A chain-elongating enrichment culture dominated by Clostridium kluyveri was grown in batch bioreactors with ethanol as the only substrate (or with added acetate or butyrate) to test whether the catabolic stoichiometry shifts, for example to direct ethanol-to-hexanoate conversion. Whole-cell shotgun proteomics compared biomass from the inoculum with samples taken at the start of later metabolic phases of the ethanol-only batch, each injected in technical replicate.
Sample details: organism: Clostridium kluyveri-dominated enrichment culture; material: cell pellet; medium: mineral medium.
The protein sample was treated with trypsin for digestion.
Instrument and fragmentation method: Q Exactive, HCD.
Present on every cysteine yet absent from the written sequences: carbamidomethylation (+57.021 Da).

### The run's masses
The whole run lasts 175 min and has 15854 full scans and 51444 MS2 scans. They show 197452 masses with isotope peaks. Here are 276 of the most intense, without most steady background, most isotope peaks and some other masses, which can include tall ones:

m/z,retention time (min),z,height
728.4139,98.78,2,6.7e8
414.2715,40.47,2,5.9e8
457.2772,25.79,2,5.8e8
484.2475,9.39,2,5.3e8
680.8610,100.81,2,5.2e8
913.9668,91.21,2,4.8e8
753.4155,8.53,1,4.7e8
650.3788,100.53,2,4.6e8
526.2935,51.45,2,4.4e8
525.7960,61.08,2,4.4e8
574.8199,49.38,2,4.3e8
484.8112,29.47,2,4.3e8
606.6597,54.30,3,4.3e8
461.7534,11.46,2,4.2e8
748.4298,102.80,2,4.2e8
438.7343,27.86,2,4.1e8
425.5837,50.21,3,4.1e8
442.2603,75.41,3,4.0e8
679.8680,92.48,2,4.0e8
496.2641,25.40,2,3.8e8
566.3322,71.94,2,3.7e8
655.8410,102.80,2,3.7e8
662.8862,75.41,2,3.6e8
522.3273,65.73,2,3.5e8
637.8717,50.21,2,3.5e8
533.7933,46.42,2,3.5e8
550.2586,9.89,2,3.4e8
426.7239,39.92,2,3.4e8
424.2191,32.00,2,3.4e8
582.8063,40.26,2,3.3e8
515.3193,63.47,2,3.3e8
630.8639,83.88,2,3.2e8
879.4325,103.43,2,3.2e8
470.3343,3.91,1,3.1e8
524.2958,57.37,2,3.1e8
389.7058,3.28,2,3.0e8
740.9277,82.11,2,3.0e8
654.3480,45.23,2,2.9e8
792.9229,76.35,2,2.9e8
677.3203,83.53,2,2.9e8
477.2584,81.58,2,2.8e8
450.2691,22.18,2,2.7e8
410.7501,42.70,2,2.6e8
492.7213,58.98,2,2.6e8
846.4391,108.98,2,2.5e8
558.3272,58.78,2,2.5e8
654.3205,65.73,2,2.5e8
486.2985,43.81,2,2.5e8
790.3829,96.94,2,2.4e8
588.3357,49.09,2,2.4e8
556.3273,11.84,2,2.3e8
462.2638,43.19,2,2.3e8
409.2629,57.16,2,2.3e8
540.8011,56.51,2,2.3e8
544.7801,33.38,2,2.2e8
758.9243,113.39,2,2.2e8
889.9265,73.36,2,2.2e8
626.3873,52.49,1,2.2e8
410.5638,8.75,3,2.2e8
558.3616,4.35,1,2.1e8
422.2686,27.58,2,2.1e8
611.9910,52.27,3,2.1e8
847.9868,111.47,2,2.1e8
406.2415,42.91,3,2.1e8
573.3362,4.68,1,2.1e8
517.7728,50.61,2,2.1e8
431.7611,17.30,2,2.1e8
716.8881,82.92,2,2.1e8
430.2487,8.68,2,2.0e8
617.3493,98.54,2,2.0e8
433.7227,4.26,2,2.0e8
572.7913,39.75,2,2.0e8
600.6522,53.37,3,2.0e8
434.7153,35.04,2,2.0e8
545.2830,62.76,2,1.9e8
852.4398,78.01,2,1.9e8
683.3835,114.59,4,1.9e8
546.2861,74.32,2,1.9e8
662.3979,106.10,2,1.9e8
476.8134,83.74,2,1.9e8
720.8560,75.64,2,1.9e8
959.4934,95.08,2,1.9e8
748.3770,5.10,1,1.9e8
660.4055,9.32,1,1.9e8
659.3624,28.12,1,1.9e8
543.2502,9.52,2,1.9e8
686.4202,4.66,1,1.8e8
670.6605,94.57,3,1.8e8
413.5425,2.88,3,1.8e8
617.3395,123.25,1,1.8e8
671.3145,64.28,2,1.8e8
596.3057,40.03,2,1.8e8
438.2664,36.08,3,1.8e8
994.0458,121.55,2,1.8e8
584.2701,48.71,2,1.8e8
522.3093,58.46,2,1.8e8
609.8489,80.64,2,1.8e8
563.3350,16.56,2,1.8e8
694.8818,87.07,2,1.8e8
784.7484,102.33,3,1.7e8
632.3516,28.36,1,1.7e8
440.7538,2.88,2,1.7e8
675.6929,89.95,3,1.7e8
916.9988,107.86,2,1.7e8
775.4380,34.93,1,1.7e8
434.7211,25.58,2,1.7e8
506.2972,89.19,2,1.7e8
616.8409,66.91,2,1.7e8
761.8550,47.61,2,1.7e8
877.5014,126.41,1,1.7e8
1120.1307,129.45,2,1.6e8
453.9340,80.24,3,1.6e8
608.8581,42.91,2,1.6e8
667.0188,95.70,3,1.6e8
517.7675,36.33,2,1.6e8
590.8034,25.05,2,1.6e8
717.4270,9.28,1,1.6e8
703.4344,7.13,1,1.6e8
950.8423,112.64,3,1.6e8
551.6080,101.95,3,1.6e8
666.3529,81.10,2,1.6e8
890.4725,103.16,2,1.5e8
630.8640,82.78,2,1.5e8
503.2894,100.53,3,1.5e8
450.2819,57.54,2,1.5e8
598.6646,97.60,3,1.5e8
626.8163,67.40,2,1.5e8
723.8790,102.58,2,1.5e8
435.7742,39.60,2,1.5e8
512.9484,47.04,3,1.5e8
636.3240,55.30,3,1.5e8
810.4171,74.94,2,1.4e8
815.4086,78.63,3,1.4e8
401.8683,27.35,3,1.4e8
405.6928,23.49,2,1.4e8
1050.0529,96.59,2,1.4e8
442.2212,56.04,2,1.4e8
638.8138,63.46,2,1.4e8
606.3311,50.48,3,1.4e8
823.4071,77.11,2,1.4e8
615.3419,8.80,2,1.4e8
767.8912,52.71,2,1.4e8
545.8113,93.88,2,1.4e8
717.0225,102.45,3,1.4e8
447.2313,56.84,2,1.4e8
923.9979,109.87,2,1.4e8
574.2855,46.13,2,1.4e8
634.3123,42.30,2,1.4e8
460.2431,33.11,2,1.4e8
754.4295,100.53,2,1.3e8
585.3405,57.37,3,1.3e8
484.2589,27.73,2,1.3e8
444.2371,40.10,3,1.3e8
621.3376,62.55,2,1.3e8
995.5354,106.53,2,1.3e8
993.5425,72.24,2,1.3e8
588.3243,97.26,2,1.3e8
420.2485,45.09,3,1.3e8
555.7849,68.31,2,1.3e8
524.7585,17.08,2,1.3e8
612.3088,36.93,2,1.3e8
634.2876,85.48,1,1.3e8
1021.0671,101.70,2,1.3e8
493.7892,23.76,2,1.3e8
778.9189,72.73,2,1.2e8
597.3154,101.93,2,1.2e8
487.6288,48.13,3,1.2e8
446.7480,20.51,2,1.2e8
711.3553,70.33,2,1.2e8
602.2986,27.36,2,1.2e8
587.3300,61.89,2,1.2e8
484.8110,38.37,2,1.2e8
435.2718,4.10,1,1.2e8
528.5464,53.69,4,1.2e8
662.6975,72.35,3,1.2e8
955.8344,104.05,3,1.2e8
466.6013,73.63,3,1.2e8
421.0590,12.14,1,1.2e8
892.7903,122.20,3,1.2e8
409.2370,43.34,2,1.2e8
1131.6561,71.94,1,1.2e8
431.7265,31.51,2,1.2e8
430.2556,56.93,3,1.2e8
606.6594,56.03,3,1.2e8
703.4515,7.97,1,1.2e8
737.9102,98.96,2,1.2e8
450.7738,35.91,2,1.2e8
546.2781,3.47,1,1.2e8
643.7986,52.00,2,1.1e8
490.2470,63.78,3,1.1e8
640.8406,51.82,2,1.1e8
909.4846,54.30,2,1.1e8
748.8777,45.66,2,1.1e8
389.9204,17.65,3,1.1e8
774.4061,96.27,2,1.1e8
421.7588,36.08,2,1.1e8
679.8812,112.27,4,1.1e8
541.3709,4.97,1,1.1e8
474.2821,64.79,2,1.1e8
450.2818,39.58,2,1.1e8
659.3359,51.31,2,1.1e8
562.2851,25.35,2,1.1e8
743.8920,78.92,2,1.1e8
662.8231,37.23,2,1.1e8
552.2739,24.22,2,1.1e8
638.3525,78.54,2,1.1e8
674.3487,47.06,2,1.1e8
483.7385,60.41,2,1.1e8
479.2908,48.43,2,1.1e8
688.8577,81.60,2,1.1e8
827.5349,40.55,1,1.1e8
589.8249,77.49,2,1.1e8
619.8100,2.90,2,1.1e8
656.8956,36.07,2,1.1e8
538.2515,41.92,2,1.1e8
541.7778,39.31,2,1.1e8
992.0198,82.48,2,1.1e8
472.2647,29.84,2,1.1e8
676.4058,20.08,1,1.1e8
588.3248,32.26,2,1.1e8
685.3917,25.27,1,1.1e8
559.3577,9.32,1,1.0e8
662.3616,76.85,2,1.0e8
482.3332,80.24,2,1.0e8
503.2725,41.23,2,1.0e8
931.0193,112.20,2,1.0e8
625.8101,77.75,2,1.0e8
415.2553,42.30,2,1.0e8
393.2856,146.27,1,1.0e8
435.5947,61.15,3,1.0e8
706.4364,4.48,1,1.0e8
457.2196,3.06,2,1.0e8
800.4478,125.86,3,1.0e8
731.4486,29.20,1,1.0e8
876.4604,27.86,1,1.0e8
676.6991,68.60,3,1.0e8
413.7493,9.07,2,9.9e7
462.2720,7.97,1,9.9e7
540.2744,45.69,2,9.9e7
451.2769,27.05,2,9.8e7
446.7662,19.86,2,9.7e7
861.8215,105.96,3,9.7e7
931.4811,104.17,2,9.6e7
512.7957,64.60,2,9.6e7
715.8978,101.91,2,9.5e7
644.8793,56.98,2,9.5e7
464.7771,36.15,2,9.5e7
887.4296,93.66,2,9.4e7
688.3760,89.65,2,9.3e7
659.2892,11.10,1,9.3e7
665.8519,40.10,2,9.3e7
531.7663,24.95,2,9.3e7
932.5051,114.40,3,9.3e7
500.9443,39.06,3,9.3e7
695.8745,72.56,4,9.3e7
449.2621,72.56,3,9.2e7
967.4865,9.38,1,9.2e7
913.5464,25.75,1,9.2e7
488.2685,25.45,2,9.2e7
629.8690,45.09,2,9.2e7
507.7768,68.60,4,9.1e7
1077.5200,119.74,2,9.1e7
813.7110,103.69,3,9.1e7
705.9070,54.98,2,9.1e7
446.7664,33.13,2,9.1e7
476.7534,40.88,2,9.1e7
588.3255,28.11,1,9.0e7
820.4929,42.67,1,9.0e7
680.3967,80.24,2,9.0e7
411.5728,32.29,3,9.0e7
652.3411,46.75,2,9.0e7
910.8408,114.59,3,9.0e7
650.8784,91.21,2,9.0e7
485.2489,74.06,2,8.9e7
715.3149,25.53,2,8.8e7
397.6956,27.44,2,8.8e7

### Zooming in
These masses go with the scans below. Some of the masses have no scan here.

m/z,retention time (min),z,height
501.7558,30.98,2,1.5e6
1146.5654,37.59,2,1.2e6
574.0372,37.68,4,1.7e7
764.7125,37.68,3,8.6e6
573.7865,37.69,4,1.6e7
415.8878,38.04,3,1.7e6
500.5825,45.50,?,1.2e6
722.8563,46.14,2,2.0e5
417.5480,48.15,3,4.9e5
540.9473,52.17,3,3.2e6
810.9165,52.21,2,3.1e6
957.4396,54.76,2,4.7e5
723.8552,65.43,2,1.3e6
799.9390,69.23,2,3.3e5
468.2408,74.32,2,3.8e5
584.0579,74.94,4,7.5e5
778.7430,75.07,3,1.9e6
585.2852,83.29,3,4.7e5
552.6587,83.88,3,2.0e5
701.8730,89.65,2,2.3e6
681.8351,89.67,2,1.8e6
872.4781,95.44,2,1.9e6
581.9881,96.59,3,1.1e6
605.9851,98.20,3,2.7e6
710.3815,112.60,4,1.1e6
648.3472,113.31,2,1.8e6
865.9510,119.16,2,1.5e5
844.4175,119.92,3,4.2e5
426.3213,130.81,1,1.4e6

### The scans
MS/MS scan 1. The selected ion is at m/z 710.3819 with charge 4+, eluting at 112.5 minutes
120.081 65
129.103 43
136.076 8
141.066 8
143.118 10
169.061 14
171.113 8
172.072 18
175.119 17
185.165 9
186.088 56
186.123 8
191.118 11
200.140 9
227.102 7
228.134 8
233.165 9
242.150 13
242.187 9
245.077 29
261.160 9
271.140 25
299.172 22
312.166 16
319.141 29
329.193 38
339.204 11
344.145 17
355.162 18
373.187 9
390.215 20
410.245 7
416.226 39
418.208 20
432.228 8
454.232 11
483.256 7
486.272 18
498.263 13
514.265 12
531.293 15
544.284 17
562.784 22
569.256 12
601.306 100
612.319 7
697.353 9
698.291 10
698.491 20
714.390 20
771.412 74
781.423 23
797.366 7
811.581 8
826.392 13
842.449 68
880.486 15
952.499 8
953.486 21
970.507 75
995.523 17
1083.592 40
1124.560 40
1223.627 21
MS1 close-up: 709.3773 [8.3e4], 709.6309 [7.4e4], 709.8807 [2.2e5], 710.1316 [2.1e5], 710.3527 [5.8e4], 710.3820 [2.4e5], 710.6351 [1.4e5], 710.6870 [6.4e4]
Candidates, best first: unassigned

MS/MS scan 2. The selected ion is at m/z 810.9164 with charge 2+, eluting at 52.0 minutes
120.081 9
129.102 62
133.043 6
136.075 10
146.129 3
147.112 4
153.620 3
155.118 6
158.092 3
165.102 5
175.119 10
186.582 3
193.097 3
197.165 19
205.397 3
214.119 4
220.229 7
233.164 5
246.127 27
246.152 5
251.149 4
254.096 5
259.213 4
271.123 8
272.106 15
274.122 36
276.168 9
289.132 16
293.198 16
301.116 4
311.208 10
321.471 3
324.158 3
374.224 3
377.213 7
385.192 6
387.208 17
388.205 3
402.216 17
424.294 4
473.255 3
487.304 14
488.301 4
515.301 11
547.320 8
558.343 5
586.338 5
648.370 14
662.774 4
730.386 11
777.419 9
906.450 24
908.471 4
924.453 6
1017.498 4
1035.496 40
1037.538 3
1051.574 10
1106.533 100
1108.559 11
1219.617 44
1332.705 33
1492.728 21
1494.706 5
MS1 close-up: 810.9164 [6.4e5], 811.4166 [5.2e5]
Candidates, best first:
#1 KCLIAEEETGLTTR, 99%
Interpreted peaks: C(cam) immonium (133.043), y1-NH3 (158.092), y1 (175.119), int CL-CO (246.127), b2-H2O (271.123), b2-NH3 (272.106), int CL (274.122), y2 (276.168), b2 (289.132), a3 (374.224), y3 (377.213), b3-NH3 (385.192), int CLI (387.208), b3 (402.216), a4 (487.304), b4 (515.301), y5 (547.320), a5 (558.343), b5 (586.338), y6 (648.370), y7 (777.419), y8 (906.450), y9-H2O (1017.498), y9 (1035.496), y10 (1106.533), y11 (1219.617), y12 (1332.705), y13 (1492.728)

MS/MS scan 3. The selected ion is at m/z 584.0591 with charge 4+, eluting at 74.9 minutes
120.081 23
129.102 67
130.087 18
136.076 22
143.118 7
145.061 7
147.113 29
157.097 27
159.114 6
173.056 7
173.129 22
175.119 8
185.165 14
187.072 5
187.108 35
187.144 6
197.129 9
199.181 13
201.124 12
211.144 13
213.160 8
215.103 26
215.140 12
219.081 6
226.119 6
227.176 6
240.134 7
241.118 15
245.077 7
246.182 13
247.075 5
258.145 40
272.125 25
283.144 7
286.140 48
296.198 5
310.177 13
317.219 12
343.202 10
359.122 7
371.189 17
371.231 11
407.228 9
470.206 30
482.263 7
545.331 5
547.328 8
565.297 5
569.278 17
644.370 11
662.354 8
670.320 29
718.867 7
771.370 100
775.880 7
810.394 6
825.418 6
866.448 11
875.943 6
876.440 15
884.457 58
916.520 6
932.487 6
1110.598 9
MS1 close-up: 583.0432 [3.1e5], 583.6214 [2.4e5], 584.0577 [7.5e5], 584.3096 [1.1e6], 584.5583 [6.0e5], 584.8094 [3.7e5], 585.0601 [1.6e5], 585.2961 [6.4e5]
Candidates, best first:
#1 VGVDVITVDTSHGHSQGVLDAVK, 98%
Interpreted peaks: a2 (129.102), y1-NH3 (130.087), y1 (147.113), b2 (157.097), y3++ (159.114), y2 (246.182), int GVD (272.125), int DAV (286.140), y3 (317.219), b4 (371.189), y5 (545.331), y15++ (775.880), y16++ (825.418), y17++ (875.943), y9 (916.520), y18++ (932.487), y11 (1110.598)

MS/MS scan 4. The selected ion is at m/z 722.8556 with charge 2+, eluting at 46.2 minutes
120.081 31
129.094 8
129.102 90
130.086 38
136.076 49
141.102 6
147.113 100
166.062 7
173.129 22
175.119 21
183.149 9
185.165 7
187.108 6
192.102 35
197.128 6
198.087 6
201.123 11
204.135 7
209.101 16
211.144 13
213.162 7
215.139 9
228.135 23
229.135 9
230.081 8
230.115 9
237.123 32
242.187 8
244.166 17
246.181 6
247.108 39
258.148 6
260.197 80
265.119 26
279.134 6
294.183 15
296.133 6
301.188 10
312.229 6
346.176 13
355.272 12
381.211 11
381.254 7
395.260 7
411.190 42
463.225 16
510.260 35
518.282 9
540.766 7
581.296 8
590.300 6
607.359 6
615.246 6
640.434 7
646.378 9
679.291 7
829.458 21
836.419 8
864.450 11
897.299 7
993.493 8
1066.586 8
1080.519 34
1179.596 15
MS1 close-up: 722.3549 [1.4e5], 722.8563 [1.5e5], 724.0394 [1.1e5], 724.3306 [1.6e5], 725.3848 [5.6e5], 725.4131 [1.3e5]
Candidates, best first:
#1 YTVSESMKEELK as its M+1 isotope, 99%
Interpreted peaks: y1-H2O (129.102), y1-NH3 (130.086), Y immonium (136.076), y1 (147.113), int TV-CO (173.129), int VS (187.108), int TV (201.123), a2 (237.123), y2-H2O (242.187), b2-H2O (247.108), y2 (260.197), b2 (265.119), b3-H2O (346.176), y4 (518.282), y9++ (540.766), y10-H2O++ (581.296), y10++ (590.300), y5 (646.378), y7 (864.450), y8 (993.493), y9 (1080.519), y10 (1179.596)

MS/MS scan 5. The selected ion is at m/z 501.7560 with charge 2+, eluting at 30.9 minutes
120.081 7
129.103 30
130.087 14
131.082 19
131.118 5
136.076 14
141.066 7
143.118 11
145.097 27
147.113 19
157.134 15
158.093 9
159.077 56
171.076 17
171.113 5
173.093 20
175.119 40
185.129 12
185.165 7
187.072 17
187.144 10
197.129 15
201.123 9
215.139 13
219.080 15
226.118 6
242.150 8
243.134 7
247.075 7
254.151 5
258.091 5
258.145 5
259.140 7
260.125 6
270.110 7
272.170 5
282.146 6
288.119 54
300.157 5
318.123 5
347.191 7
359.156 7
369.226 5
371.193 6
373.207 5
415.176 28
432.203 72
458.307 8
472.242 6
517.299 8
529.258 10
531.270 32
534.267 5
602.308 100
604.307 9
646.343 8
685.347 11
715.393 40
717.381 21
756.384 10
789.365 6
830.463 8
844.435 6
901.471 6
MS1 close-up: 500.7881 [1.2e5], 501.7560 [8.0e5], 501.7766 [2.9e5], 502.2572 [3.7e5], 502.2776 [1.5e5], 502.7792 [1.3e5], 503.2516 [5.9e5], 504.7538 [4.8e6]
Candidates, best first:
#1 TGEIAVPCR, 99%
Interpreted peaks: a2 (131.082), b2-H2O (141.066), int AV-CO (143.118), int IA-CO (157.134), y1-NH3 (158.093), b2 (159.077), int AV (171.113), y1 (175.119), int IA (185.129), int GE (187.072), int VP (197.129), int EI-CO (215.139), int EI (243.134), int PC (258.091), a3 (260.125), b3-H2O (270.110), int GEI-H2O (282.146), b3 (288.119), int GEI (300.157), y2-NH3 (318.123), int GEIA (371.193), y3-NH3 (415.176), y3 (432.203), b5 (472.242), y4 (531.270), y5 (602.308), y6 (715.393), y7 (844.435)

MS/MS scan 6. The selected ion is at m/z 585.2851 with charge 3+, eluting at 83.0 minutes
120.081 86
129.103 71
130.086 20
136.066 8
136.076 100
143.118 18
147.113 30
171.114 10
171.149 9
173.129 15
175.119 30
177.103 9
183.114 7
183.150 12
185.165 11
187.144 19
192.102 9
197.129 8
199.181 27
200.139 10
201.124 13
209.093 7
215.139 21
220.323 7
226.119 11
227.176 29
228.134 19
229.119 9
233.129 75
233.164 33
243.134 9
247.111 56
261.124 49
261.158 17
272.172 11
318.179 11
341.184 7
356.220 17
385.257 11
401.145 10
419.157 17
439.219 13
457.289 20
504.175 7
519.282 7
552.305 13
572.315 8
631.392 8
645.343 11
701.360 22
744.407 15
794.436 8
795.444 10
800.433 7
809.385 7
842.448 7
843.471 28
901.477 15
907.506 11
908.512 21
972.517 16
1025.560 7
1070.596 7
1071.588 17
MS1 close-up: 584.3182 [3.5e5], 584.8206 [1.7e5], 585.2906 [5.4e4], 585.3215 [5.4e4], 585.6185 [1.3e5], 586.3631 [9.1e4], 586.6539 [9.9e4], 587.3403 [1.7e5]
Candidates, best first:
#1 EN[+0.9840]GYGFLATVEDGKPR, 90%
Interpreted peaks: F immonium (120.081), Y immonium (136.076), y1 (175.119), y2 (272.172), y4 (457.289), b5-H2O (504.175), y5 (572.315), y12++ (645.343), y6 (701.360), y7 (800.433), y8 (901.477), y9 (972.517)

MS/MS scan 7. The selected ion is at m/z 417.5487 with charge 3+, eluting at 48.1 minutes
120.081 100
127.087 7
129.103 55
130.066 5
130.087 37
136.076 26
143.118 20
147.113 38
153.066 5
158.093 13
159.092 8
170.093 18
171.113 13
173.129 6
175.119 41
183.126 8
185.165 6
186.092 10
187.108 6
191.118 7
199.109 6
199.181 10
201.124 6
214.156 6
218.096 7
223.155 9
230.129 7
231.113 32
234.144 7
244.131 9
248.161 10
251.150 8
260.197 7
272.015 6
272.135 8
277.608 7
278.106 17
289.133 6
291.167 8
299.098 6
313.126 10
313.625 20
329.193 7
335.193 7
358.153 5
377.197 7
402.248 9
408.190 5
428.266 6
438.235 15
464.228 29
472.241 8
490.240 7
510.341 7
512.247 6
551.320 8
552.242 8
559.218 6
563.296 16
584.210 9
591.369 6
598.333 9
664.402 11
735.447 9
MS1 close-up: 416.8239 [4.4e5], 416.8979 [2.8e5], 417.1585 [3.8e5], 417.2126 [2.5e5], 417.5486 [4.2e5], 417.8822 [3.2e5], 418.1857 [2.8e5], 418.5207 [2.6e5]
Candidates, best first:
#1 KDDILEAMSTK, 95%
Interpreted peaks: y1-H2O (129.103), y1-NH3 (130.087), y1 (147.113), y3-H2O++ (159.092), b2 (244.131), y2 (248.161), y3 (335.193), y8-NH3++ (438.235), b4 (472.241)

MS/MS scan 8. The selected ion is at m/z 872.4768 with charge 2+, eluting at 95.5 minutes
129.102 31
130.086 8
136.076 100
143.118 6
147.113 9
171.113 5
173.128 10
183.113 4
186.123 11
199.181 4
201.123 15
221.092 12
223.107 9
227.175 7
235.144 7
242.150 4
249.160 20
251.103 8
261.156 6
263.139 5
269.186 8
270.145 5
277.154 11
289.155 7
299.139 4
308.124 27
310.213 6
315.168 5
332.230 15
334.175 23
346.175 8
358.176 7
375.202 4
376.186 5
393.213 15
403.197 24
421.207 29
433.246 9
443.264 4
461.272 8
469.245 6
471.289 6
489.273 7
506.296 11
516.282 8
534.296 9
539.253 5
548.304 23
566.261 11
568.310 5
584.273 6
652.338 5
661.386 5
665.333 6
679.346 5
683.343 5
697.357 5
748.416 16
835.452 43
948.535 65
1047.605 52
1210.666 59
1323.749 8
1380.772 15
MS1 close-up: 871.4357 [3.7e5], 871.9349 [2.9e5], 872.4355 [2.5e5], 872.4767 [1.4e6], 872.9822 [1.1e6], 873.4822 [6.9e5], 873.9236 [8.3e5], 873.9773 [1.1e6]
Candidates, best first:
#1 LSYGLYVISSISEGKK, 99%
Interpreted peaks: y1-H2O (129.102), y1-NH3 (130.086), Y immonium (136.076), int GL-CO (143.118), y1 (147.113), int GL (171.113), a2 (173.128), b2-H2O (183.113), int GK (186.123), b2 (201.123), int YG (221.092), int SY-CO (223.107), int YV-CO (235.144), int LY-CO (249.160), int SY (251.103), int YV (263.139), int LY (277.154), int SYG (308.124), int EGK (315.168), y3 (332.230), int YGL (334.175), b3-H2O (346.175), a4 (393.213), b4-H2O (403.197), b4 (421.207), int GLYV (433.246), y4-H2O (443.264), y4 (461.272), a5 (506.296), b5-H2O (516.282), b5 (534.296), y5 (548.304), y6 (661.386), b6-H2O (679.346), b6 (697.357), y7 (748.416), y8 (835.452), y9 (948.535), y10 (1047.605), y11 (1210.666), y12 (1323.749), y13 (1380.772)

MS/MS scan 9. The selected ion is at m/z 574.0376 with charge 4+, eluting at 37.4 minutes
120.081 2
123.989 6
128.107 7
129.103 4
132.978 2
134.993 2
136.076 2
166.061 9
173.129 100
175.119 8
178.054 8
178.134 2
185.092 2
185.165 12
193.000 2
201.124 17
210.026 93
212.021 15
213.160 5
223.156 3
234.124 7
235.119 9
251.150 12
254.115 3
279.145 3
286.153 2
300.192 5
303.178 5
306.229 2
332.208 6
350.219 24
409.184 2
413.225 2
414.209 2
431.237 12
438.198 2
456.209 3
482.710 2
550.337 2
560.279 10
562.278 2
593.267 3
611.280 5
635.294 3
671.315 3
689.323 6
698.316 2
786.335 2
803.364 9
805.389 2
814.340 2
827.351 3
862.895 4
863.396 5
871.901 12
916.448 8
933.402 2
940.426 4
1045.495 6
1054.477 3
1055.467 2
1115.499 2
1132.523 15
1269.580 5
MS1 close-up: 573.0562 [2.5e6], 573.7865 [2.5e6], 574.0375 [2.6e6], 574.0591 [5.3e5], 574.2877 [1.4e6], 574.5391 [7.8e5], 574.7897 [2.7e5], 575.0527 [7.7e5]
Candidates, best first:
#1 SLVIHPSSTTHSELNEEQQR as its M+1 isotope, 99%
Interpreted peaks: a2 (173.129), y1 (175.119), int PS (185.092), int LV-CO (185.165), b2 (201.124), int LV (213.160), int IH-CO (223.156), int HP (235.119), int IH (251.150), y2-NH3 (286.153), b3 (300.192), y2 (303.178), int VIH (350.219), int HPSS (409.184), y3-H2O (413.225), y3-NH3 (414.209), y3 (431.237), b5 (550.337), y4 (560.279), int PSSTTH (611.280), y10++ (635.294), y5-H2O (671.315), y5 (689.323), y6-NH3 (786.335), y6 (803.364), y15-H2O++ (862.895), y15-NH3++ (863.396), y15++ (871.901), y7 (916.448), y16++ (940.426), y8 (1045.495), y9-NH3 (1115.499), y9 (1132.523), y10 (1269.580)

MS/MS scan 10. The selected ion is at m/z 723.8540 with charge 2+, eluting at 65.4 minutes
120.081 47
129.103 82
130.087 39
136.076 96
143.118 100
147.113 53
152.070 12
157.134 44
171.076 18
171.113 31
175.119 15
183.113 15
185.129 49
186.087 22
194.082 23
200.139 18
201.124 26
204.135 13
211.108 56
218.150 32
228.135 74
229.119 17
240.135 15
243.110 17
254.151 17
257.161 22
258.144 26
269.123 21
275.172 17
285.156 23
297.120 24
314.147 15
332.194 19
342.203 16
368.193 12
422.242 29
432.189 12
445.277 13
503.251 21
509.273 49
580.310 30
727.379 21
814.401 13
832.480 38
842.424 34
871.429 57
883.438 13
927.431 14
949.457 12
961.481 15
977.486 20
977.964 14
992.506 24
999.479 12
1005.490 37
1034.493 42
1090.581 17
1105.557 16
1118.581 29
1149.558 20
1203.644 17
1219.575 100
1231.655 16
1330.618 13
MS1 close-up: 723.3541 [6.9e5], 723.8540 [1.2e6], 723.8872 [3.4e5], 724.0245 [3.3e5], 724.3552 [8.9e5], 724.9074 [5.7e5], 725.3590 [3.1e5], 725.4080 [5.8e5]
Candidates, best first:
#1 VQGGAYGSFASFQK, 99%
Interpreted peaks: F immonium (120.081), y1-H2O (129.103), y1-NH3 (130.087), Y immonium (136.076), y1 (147.113), int QG (186.087), a2 (200.139), b2-NH3 (211.108), b2 (228.135), int QGG (243.110), a3 (257.161), y2-NH3 (258.144), y2 (275.172), b3 (285.156), int QGGA (314.147), y3 (422.242), y4 (509.273), y5 (580.310), y6 (727.379), y8 (871.429), y9 (1034.493), y12 (1219.575), y13-NH3 (1330.618)

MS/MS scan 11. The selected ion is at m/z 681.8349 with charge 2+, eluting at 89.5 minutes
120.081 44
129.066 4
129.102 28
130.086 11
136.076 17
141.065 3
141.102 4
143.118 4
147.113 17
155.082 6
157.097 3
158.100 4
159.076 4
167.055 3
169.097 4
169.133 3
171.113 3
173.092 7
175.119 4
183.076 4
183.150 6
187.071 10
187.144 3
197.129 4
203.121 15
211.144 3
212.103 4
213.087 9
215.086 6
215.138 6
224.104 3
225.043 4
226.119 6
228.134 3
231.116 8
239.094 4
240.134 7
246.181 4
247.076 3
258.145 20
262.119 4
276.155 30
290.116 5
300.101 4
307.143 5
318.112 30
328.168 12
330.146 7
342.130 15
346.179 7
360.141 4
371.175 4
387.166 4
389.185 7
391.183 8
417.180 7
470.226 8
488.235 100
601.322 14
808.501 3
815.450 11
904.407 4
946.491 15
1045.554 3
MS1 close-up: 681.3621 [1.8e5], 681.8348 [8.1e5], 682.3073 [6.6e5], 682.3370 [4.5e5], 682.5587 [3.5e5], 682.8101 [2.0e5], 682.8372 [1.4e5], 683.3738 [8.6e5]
Candidates, best first:
#1 ADMVMTLIPDEK, 99%
Interpreted peaks: y1-H2O (129.102), y1-NH3 (130.086), y1 (147.113), a2 (159.076), int IP-CO (183.150), b2 (187.071), int TL-CO (187.144), int TL-H2O (197.129), int MV-CO (203.121), int IP (211.144), int PD (213.087), int TL (215.138), int MV (231.116), int DM (247.076), y2-H2O (258.145), y2 (276.155), a3 (290.116), b3-H2O (300.101), b3 (318.112), int MTL-H2O (328.168), int PDE (342.130), int MTL (346.179), a4 (389.185), y3 (391.183), b4 (417.180), y4-H2O (470.226), y4 (488.235), y5 (601.322), y7 (815.450), y8 (946.491), y9 (1045.554)

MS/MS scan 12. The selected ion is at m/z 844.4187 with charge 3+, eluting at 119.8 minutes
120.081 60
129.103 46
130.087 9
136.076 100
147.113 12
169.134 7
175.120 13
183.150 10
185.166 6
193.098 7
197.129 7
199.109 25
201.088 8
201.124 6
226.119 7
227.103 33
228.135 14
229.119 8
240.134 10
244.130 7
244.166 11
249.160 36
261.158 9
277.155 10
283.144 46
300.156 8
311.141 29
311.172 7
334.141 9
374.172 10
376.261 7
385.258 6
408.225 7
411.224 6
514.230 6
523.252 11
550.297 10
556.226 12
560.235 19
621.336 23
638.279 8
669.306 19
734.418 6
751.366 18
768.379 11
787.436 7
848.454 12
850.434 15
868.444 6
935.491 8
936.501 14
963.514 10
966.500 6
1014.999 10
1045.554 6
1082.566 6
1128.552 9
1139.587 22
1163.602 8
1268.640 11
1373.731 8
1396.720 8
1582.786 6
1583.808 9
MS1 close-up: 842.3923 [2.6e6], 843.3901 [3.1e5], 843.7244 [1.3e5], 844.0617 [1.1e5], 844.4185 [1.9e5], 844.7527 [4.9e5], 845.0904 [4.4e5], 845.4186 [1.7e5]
Candidates, best first:
#1 LYPEFADIADKEGFSNIAEVFR, 99%
Interpreted peaks: F immonium (120.081), Y immonium (136.076), y1 (175.120), a2 (249.160), b2 (277.155), int ADI (300.156), y5++ (311.172), int FAD (334.141), int PEF (374.172), y4 (550.297), int PEFAD (560.235), y5 (621.336), y6 (734.418), y7 (848.454), y8 (935.491), y18++ (1014.999), y9 (1082.566), y10 (1139.587), y11 (1268.640), y12 (1396.720), y14 (1582.786)

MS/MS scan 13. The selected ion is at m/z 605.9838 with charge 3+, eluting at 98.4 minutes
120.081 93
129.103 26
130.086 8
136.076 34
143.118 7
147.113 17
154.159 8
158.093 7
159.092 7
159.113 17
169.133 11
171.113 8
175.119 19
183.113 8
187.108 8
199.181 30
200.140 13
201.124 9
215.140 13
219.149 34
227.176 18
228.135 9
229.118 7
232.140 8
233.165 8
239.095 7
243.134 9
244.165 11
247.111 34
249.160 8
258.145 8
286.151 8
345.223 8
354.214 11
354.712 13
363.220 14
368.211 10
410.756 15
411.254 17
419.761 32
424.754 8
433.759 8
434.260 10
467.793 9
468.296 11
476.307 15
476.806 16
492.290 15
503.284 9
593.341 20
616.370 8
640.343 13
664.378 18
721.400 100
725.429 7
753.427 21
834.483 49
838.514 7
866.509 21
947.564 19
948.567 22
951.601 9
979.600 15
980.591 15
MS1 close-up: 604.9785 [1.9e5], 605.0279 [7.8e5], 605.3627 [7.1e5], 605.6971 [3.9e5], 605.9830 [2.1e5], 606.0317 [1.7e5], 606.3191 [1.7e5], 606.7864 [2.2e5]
Candidates, best first:
#1 AVAEACPYNIPRIDPK as its M+2 isotope, 60%
Interpreted peaks: y1-H2O (129.103), y1-NH3 (130.086), Y immonium (136.076), a2 (143.118), y1 (147.113), b2 (171.113), y2 (244.165), y6-H2O++ (354.214), y6-H2O++ 13C (354.712), y6++ (363.220), y7-H2O++ (410.756), y7-H2O++ 13C (411.254), y7++ (419.761), y6 (725.429), y7 (838.514)

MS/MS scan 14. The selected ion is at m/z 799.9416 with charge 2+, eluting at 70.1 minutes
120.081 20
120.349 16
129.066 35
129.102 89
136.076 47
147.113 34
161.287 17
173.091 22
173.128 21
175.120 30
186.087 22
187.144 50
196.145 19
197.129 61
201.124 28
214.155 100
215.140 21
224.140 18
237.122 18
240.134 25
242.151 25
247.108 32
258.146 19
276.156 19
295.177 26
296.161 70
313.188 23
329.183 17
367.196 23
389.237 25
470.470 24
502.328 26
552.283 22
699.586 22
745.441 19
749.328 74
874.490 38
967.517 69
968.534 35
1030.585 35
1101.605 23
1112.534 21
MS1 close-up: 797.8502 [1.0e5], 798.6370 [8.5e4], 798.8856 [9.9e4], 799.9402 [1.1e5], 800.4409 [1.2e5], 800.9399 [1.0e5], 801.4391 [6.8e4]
Candidates, best first:
#1 QIAANAGVEGSVIIEK, 99%
Interpreted peaks: y1-H2O (129.102), y1 (147.113), a2 (214.155), b2-H2O (224.140), b2 (242.151), y2-H2O (258.146), y2 (276.156), b3-H2O (295.177), b3-NH3 (296.161), b3 (313.188), b4-NH3 (367.196), y3 (389.237), y4 (502.328), b6-NH3 (552.283), y7 (745.441), y8 (874.490), y10 (1030.585), y11 (1101.605)

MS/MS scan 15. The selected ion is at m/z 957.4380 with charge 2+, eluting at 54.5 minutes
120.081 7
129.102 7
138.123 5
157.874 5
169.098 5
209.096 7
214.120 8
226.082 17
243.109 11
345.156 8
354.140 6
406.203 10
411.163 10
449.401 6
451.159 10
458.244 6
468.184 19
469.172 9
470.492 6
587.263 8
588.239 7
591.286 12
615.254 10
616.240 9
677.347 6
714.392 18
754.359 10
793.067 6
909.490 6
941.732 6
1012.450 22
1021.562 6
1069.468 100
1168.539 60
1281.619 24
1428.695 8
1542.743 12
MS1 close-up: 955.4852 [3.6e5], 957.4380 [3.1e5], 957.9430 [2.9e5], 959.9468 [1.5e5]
Candidates, best first:
#1 ENQGGFIVGGSNYGQGSSR, 99%
Interpreted peaks: F immonium (120.081), int VGG (214.120), b2-H2O (226.082), int NQ (243.109), b3-H2O (354.140), y4 (406.203), b4-H2O (411.163), b5-H2O (468.184), b5-NH3 (469.172), y6 (591.286), b6-H2O (615.254), b6-NH3 (616.240), y7 (754.359), y10 (1012.450), y11 (1069.468), y12 (1168.539), y13 (1281.619), y14 (1428.695), y16 (1542.743)

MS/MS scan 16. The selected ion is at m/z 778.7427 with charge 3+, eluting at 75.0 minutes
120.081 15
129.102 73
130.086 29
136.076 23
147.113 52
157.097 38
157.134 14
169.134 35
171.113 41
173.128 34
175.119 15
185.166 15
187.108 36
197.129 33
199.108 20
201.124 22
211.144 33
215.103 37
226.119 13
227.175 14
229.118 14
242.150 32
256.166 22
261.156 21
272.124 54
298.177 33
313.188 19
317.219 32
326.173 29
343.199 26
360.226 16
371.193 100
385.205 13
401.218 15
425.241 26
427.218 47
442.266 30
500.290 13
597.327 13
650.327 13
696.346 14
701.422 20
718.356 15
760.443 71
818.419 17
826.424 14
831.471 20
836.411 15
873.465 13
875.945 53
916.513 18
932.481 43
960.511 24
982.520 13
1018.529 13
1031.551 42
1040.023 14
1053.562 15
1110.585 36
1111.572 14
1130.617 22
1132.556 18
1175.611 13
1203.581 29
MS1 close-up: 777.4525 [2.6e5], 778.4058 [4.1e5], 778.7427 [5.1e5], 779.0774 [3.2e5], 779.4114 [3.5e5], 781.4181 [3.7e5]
Candidates, best first:
#1 VGVDVITVDTSHGHSQGVLDAVK as its M+1 isotope, 99%
Interpreted peaks: a2 (129.102), y1-NH3 (130.086), y1 (147.113), b2 (157.097), b3 (256.166), int GVD (272.124), y3 (317.219), a4 (343.199), b4 (371.193), int GVLD (385.205), y7 (701.422), b17-H2O++ (836.411), y17++ (875.945), y9 (916.513), y18++ (932.481), y10 (1053.562), y11 (1110.585)

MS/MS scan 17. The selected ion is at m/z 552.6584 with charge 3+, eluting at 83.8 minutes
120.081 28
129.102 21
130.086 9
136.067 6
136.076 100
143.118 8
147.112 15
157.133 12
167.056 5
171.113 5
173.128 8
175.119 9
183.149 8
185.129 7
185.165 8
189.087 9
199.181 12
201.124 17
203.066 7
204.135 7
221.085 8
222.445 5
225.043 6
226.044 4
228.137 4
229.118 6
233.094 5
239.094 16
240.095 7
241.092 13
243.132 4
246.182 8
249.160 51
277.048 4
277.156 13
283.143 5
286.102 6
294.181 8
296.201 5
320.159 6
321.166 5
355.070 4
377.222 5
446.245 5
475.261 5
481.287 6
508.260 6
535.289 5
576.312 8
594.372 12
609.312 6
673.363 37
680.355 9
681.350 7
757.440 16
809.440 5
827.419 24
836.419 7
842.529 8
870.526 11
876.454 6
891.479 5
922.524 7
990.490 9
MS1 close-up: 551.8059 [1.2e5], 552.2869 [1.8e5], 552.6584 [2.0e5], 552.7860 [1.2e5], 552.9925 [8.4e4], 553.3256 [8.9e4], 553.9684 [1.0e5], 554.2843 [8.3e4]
Candidates, best first:
#1 RLPNLYLLPTAQTR, 99%
Interpreted peaks: Y immonium (136.076), y1 (175.119), y4 (475.261), b4 (481.287), y5 (576.312), b5 (594.372), y6 (673.363), b6 (757.440), a7 (842.529), b7 (870.526)

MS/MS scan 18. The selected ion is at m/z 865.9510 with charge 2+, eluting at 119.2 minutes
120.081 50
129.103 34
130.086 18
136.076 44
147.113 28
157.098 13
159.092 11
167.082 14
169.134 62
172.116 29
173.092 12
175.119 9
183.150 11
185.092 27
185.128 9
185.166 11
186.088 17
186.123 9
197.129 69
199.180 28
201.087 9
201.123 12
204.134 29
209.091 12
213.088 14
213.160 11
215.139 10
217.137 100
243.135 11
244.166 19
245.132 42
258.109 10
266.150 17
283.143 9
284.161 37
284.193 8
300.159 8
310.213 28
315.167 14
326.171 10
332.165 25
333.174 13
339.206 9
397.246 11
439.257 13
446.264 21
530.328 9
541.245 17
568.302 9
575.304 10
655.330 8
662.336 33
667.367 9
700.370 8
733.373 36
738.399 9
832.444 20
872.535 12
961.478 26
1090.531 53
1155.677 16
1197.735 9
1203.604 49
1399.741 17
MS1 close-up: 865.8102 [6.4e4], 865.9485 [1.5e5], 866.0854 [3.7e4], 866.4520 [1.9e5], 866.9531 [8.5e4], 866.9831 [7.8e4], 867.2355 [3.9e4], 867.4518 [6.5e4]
Candidates, best first:
#1 MLSPVIEEVASELEGK, 99%
Interpreted peaks: y1-H2O (129.103), y1-NH3 (130.086), y1 (147.113), int SP-CO (157.098), int SP-H2O (167.082), int PV-CO (169.134), int SP (185.092), int VI-CO (185.166), y2-H2O (186.123), int PV (197.129), int LS (201.123), y2 (204.134), int VI (213.160), int IE-CO (215.139), a2 (217.137), int IE (243.135), b2 (245.132), int SPV-H2O (266.150), int SPV (284.161), int PVI (310.213), y3-H2O (315.167), b3 (332.165), y3 (333.174), int LSPV (397.246), int PVIE (439.257), y4 (446.264), int PVIEE (568.302), y5 (575.304), y6 (662.336), int PVIEEV (667.367), y13++ (700.370), y7 (733.373), y8 (832.444), y9 (961.478), y10 (1090.531), y11 (1203.604), y13 (1399.741)

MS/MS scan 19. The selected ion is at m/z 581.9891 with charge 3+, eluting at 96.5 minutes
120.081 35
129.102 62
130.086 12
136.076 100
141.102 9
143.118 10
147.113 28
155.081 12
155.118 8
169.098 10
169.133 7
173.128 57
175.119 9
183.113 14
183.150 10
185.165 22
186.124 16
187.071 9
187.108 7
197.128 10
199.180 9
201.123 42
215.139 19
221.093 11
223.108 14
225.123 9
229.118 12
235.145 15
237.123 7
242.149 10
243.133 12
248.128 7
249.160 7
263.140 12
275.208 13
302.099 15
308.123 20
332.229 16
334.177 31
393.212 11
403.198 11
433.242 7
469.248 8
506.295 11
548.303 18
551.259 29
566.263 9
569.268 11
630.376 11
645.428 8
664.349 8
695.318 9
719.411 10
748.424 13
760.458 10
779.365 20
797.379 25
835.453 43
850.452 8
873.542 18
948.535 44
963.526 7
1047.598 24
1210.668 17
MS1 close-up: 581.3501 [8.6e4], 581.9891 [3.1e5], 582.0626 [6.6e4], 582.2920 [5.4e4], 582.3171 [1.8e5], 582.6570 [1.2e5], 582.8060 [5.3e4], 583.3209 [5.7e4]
The same neutral mass as scan 8, in a different charge state. The peaks in common include scan 8's y1, y3, y5, y7, y8, y9, y10 and y11.
Candidates, best first:
#1 LSYGLYVISSISEGKK, 99%
Interpreted peaks: y1-H2O (129.102), y1-NH3 (130.086), Y immonium (136.076), y1 (147.113), a2 (173.128), b2-H2O (183.113), int GK (186.124), int EG (187.071), b2 (201.123), int YG (221.093), int YV-CO (235.145), int YV (263.140), y2 (275.208), int SYG (308.123), y3 (332.229), int YGL (334.177), b4-H2O (403.198), int GLYV (433.242), y5 (548.303), y7 (748.424), y8 (835.453), y9 (948.535), y10 (1047.598), y11 (1210.668)

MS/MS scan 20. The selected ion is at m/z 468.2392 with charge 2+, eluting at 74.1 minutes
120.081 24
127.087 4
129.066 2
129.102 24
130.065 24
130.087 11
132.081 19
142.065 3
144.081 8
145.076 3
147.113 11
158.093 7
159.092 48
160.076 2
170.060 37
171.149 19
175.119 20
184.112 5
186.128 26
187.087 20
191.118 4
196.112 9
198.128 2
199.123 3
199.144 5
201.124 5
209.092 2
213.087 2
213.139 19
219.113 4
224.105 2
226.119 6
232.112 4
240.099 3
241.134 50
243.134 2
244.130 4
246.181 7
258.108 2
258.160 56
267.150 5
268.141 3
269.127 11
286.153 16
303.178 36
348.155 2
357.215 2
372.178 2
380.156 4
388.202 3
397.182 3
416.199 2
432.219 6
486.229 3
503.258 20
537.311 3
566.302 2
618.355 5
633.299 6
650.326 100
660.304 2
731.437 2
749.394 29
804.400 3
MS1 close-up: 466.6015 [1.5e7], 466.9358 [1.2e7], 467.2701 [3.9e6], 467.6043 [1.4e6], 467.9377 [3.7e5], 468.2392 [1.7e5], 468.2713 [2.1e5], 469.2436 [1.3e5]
Candidates, best first:
#1 WVFAEQR, 99%
Interpreted peaks: F immonium (120.081), y1-NH3 (158.093), W immonium (159.092), y1 (175.119), int FA-CO (191.118), int FA (219.113), int EQ-H2O (240.099), int EQ (258.108), a2 (258.160), b2 (286.153), y2 (303.178), int FAE (348.155), y3 (432.219), y4-NH3 (486.229), y4 (503.258), b5 (633.299), y5 (650.326), y6 (749.394)

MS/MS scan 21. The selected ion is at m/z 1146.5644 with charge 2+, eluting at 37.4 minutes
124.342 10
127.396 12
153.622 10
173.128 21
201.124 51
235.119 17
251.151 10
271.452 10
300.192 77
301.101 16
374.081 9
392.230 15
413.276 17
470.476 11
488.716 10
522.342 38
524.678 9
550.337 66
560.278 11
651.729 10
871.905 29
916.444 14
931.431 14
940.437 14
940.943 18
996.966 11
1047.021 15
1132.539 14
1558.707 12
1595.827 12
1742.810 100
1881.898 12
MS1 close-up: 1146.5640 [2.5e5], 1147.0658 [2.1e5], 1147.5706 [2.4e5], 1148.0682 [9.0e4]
Candidates, best first:
#1 SLVIHPSSTTHSELNEEQQR, 90%
Interpreted peaks: a2 (173.128), b2 (201.124), int HP (235.119), int IH (251.151), b3 (300.192), b4 (413.276), a5 (522.342), b5 (550.337), y4 (560.278), y15++ (871.905), y7 (916.444), y16-H2O++ (931.431), y16++ (940.437), y16++ 13C (940.943), y17++ (996.966), y9 (1132.539), y13 (1558.707), y15 (1742.810)

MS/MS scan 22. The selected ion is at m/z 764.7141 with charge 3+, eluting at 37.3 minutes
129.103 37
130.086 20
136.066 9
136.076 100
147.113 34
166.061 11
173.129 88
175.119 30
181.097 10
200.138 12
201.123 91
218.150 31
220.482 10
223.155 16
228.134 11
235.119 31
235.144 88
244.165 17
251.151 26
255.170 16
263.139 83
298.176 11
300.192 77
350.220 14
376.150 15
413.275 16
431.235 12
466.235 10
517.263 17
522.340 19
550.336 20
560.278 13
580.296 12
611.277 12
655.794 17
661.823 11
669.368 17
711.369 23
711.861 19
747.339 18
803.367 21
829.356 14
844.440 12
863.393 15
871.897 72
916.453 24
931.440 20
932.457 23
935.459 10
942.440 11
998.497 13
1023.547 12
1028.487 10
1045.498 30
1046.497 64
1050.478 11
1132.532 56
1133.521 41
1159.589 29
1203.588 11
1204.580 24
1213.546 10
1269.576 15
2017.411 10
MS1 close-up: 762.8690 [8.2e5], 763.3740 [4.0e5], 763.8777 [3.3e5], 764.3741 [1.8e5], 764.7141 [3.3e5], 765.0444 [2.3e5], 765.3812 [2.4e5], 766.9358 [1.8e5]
Same neutral mass as scan 21, at another charge and at about the same time. The peaks in common include that scan's b2, b3, b4, b5, y4, y7, y9 and y15++.
Candidates, best first:
#1 SLVIHPSSTTHSELNEEQQR, 99%
Interpreted peaks: a2 (173.129), y1 (175.119), int LN-CO (200.138), b2 (201.123), int IH-CO (223.155), int LN (228.134), int HP (235.119), int IH (251.151), b3 (300.192), int VIH (350.220), b4 (413.275), y3 (431.235), a5 (522.340), b5 (550.336), y4 (560.278), int PSSTTH (611.277), y6 (803.367), y15-NH3++ (863.393), y15++ (871.897), y7 (916.453), b17++ (931.440), b10 (1023.547), y8 (1045.498), y18++ (1046.497), y9 (1132.532), y10 (1269.576)

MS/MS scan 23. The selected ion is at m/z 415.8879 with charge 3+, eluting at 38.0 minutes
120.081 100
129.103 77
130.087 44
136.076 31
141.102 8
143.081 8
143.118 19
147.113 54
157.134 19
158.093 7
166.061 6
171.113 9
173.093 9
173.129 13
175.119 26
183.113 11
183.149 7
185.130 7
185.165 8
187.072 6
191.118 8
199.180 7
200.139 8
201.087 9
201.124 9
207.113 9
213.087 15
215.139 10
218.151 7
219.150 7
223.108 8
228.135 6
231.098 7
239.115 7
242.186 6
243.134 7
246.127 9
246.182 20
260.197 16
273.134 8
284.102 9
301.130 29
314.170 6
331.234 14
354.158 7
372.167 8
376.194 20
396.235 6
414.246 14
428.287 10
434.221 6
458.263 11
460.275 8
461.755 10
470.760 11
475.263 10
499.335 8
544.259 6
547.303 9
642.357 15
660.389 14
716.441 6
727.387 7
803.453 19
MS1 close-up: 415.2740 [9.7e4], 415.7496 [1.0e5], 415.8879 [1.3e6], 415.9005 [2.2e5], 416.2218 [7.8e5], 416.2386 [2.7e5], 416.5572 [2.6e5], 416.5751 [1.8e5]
Candidates, best first:
#1 AAYHTEIEALK, 99%
Interpreted peaks: y1-H2O (129.103), y1-NH3 (130.087), Y immonium (136.076), b2 (143.081), y1 (147.113), y2-H2O (242.186), y2 (260.197), int IEA (314.170), y3 (331.234), int AYH (372.167), y4 (460.275), y8-H2O++ (461.755), y8++ (470.760), y7 (803.453)

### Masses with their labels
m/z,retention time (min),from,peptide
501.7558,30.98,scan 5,TGEIAVPCR
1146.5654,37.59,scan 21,SLVIHPSSTTHSELNEEQQR
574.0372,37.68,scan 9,SLVIHPSSTTHSELNEEQQR as its M+1 isotope
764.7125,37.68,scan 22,SLVIHPSSTTHSELNEEQQR
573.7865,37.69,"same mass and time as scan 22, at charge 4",SLVIHPSSTTHSELNEEQQR
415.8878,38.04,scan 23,AAYHTEIEALK
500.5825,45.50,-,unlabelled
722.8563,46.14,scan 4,YTVSESMKEELK as its M+1 isotope
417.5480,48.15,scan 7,KDDILEAMSTK
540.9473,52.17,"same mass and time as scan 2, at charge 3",KCLIAEEETGLTTR
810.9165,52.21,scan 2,KCLIAEEETGLTTR
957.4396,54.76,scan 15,ENQGGFIVGGSNYGQGSSR
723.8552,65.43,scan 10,VQGGAYGSFASFQK
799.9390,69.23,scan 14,QIAANAGVEGSVIIEK
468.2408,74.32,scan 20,WVFAEQR
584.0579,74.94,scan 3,VGVDVITVDTSHGHSQGVLDAVK
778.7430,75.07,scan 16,VGVDVITVDTSHGHSQGVLDAVK as its M+1 isotope
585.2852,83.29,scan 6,EN[+0.9840]GYGFLATVEDGKPR
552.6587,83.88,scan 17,RLPNLYLLPTAQTR
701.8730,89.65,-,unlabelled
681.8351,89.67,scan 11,ADMVMTLIPDEK
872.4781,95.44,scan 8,LSYGLYVISSISEGKK
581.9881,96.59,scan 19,LSYGLYVISSISEGKK
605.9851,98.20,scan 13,AVAEACPYNIPRIDPK as its M+2 isotope (uncertain)
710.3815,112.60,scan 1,unlabelled
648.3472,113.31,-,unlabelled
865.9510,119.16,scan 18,MLSPVIEEVASELEGK
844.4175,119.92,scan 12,LYPEFADIADKEGFSNIAEVFR
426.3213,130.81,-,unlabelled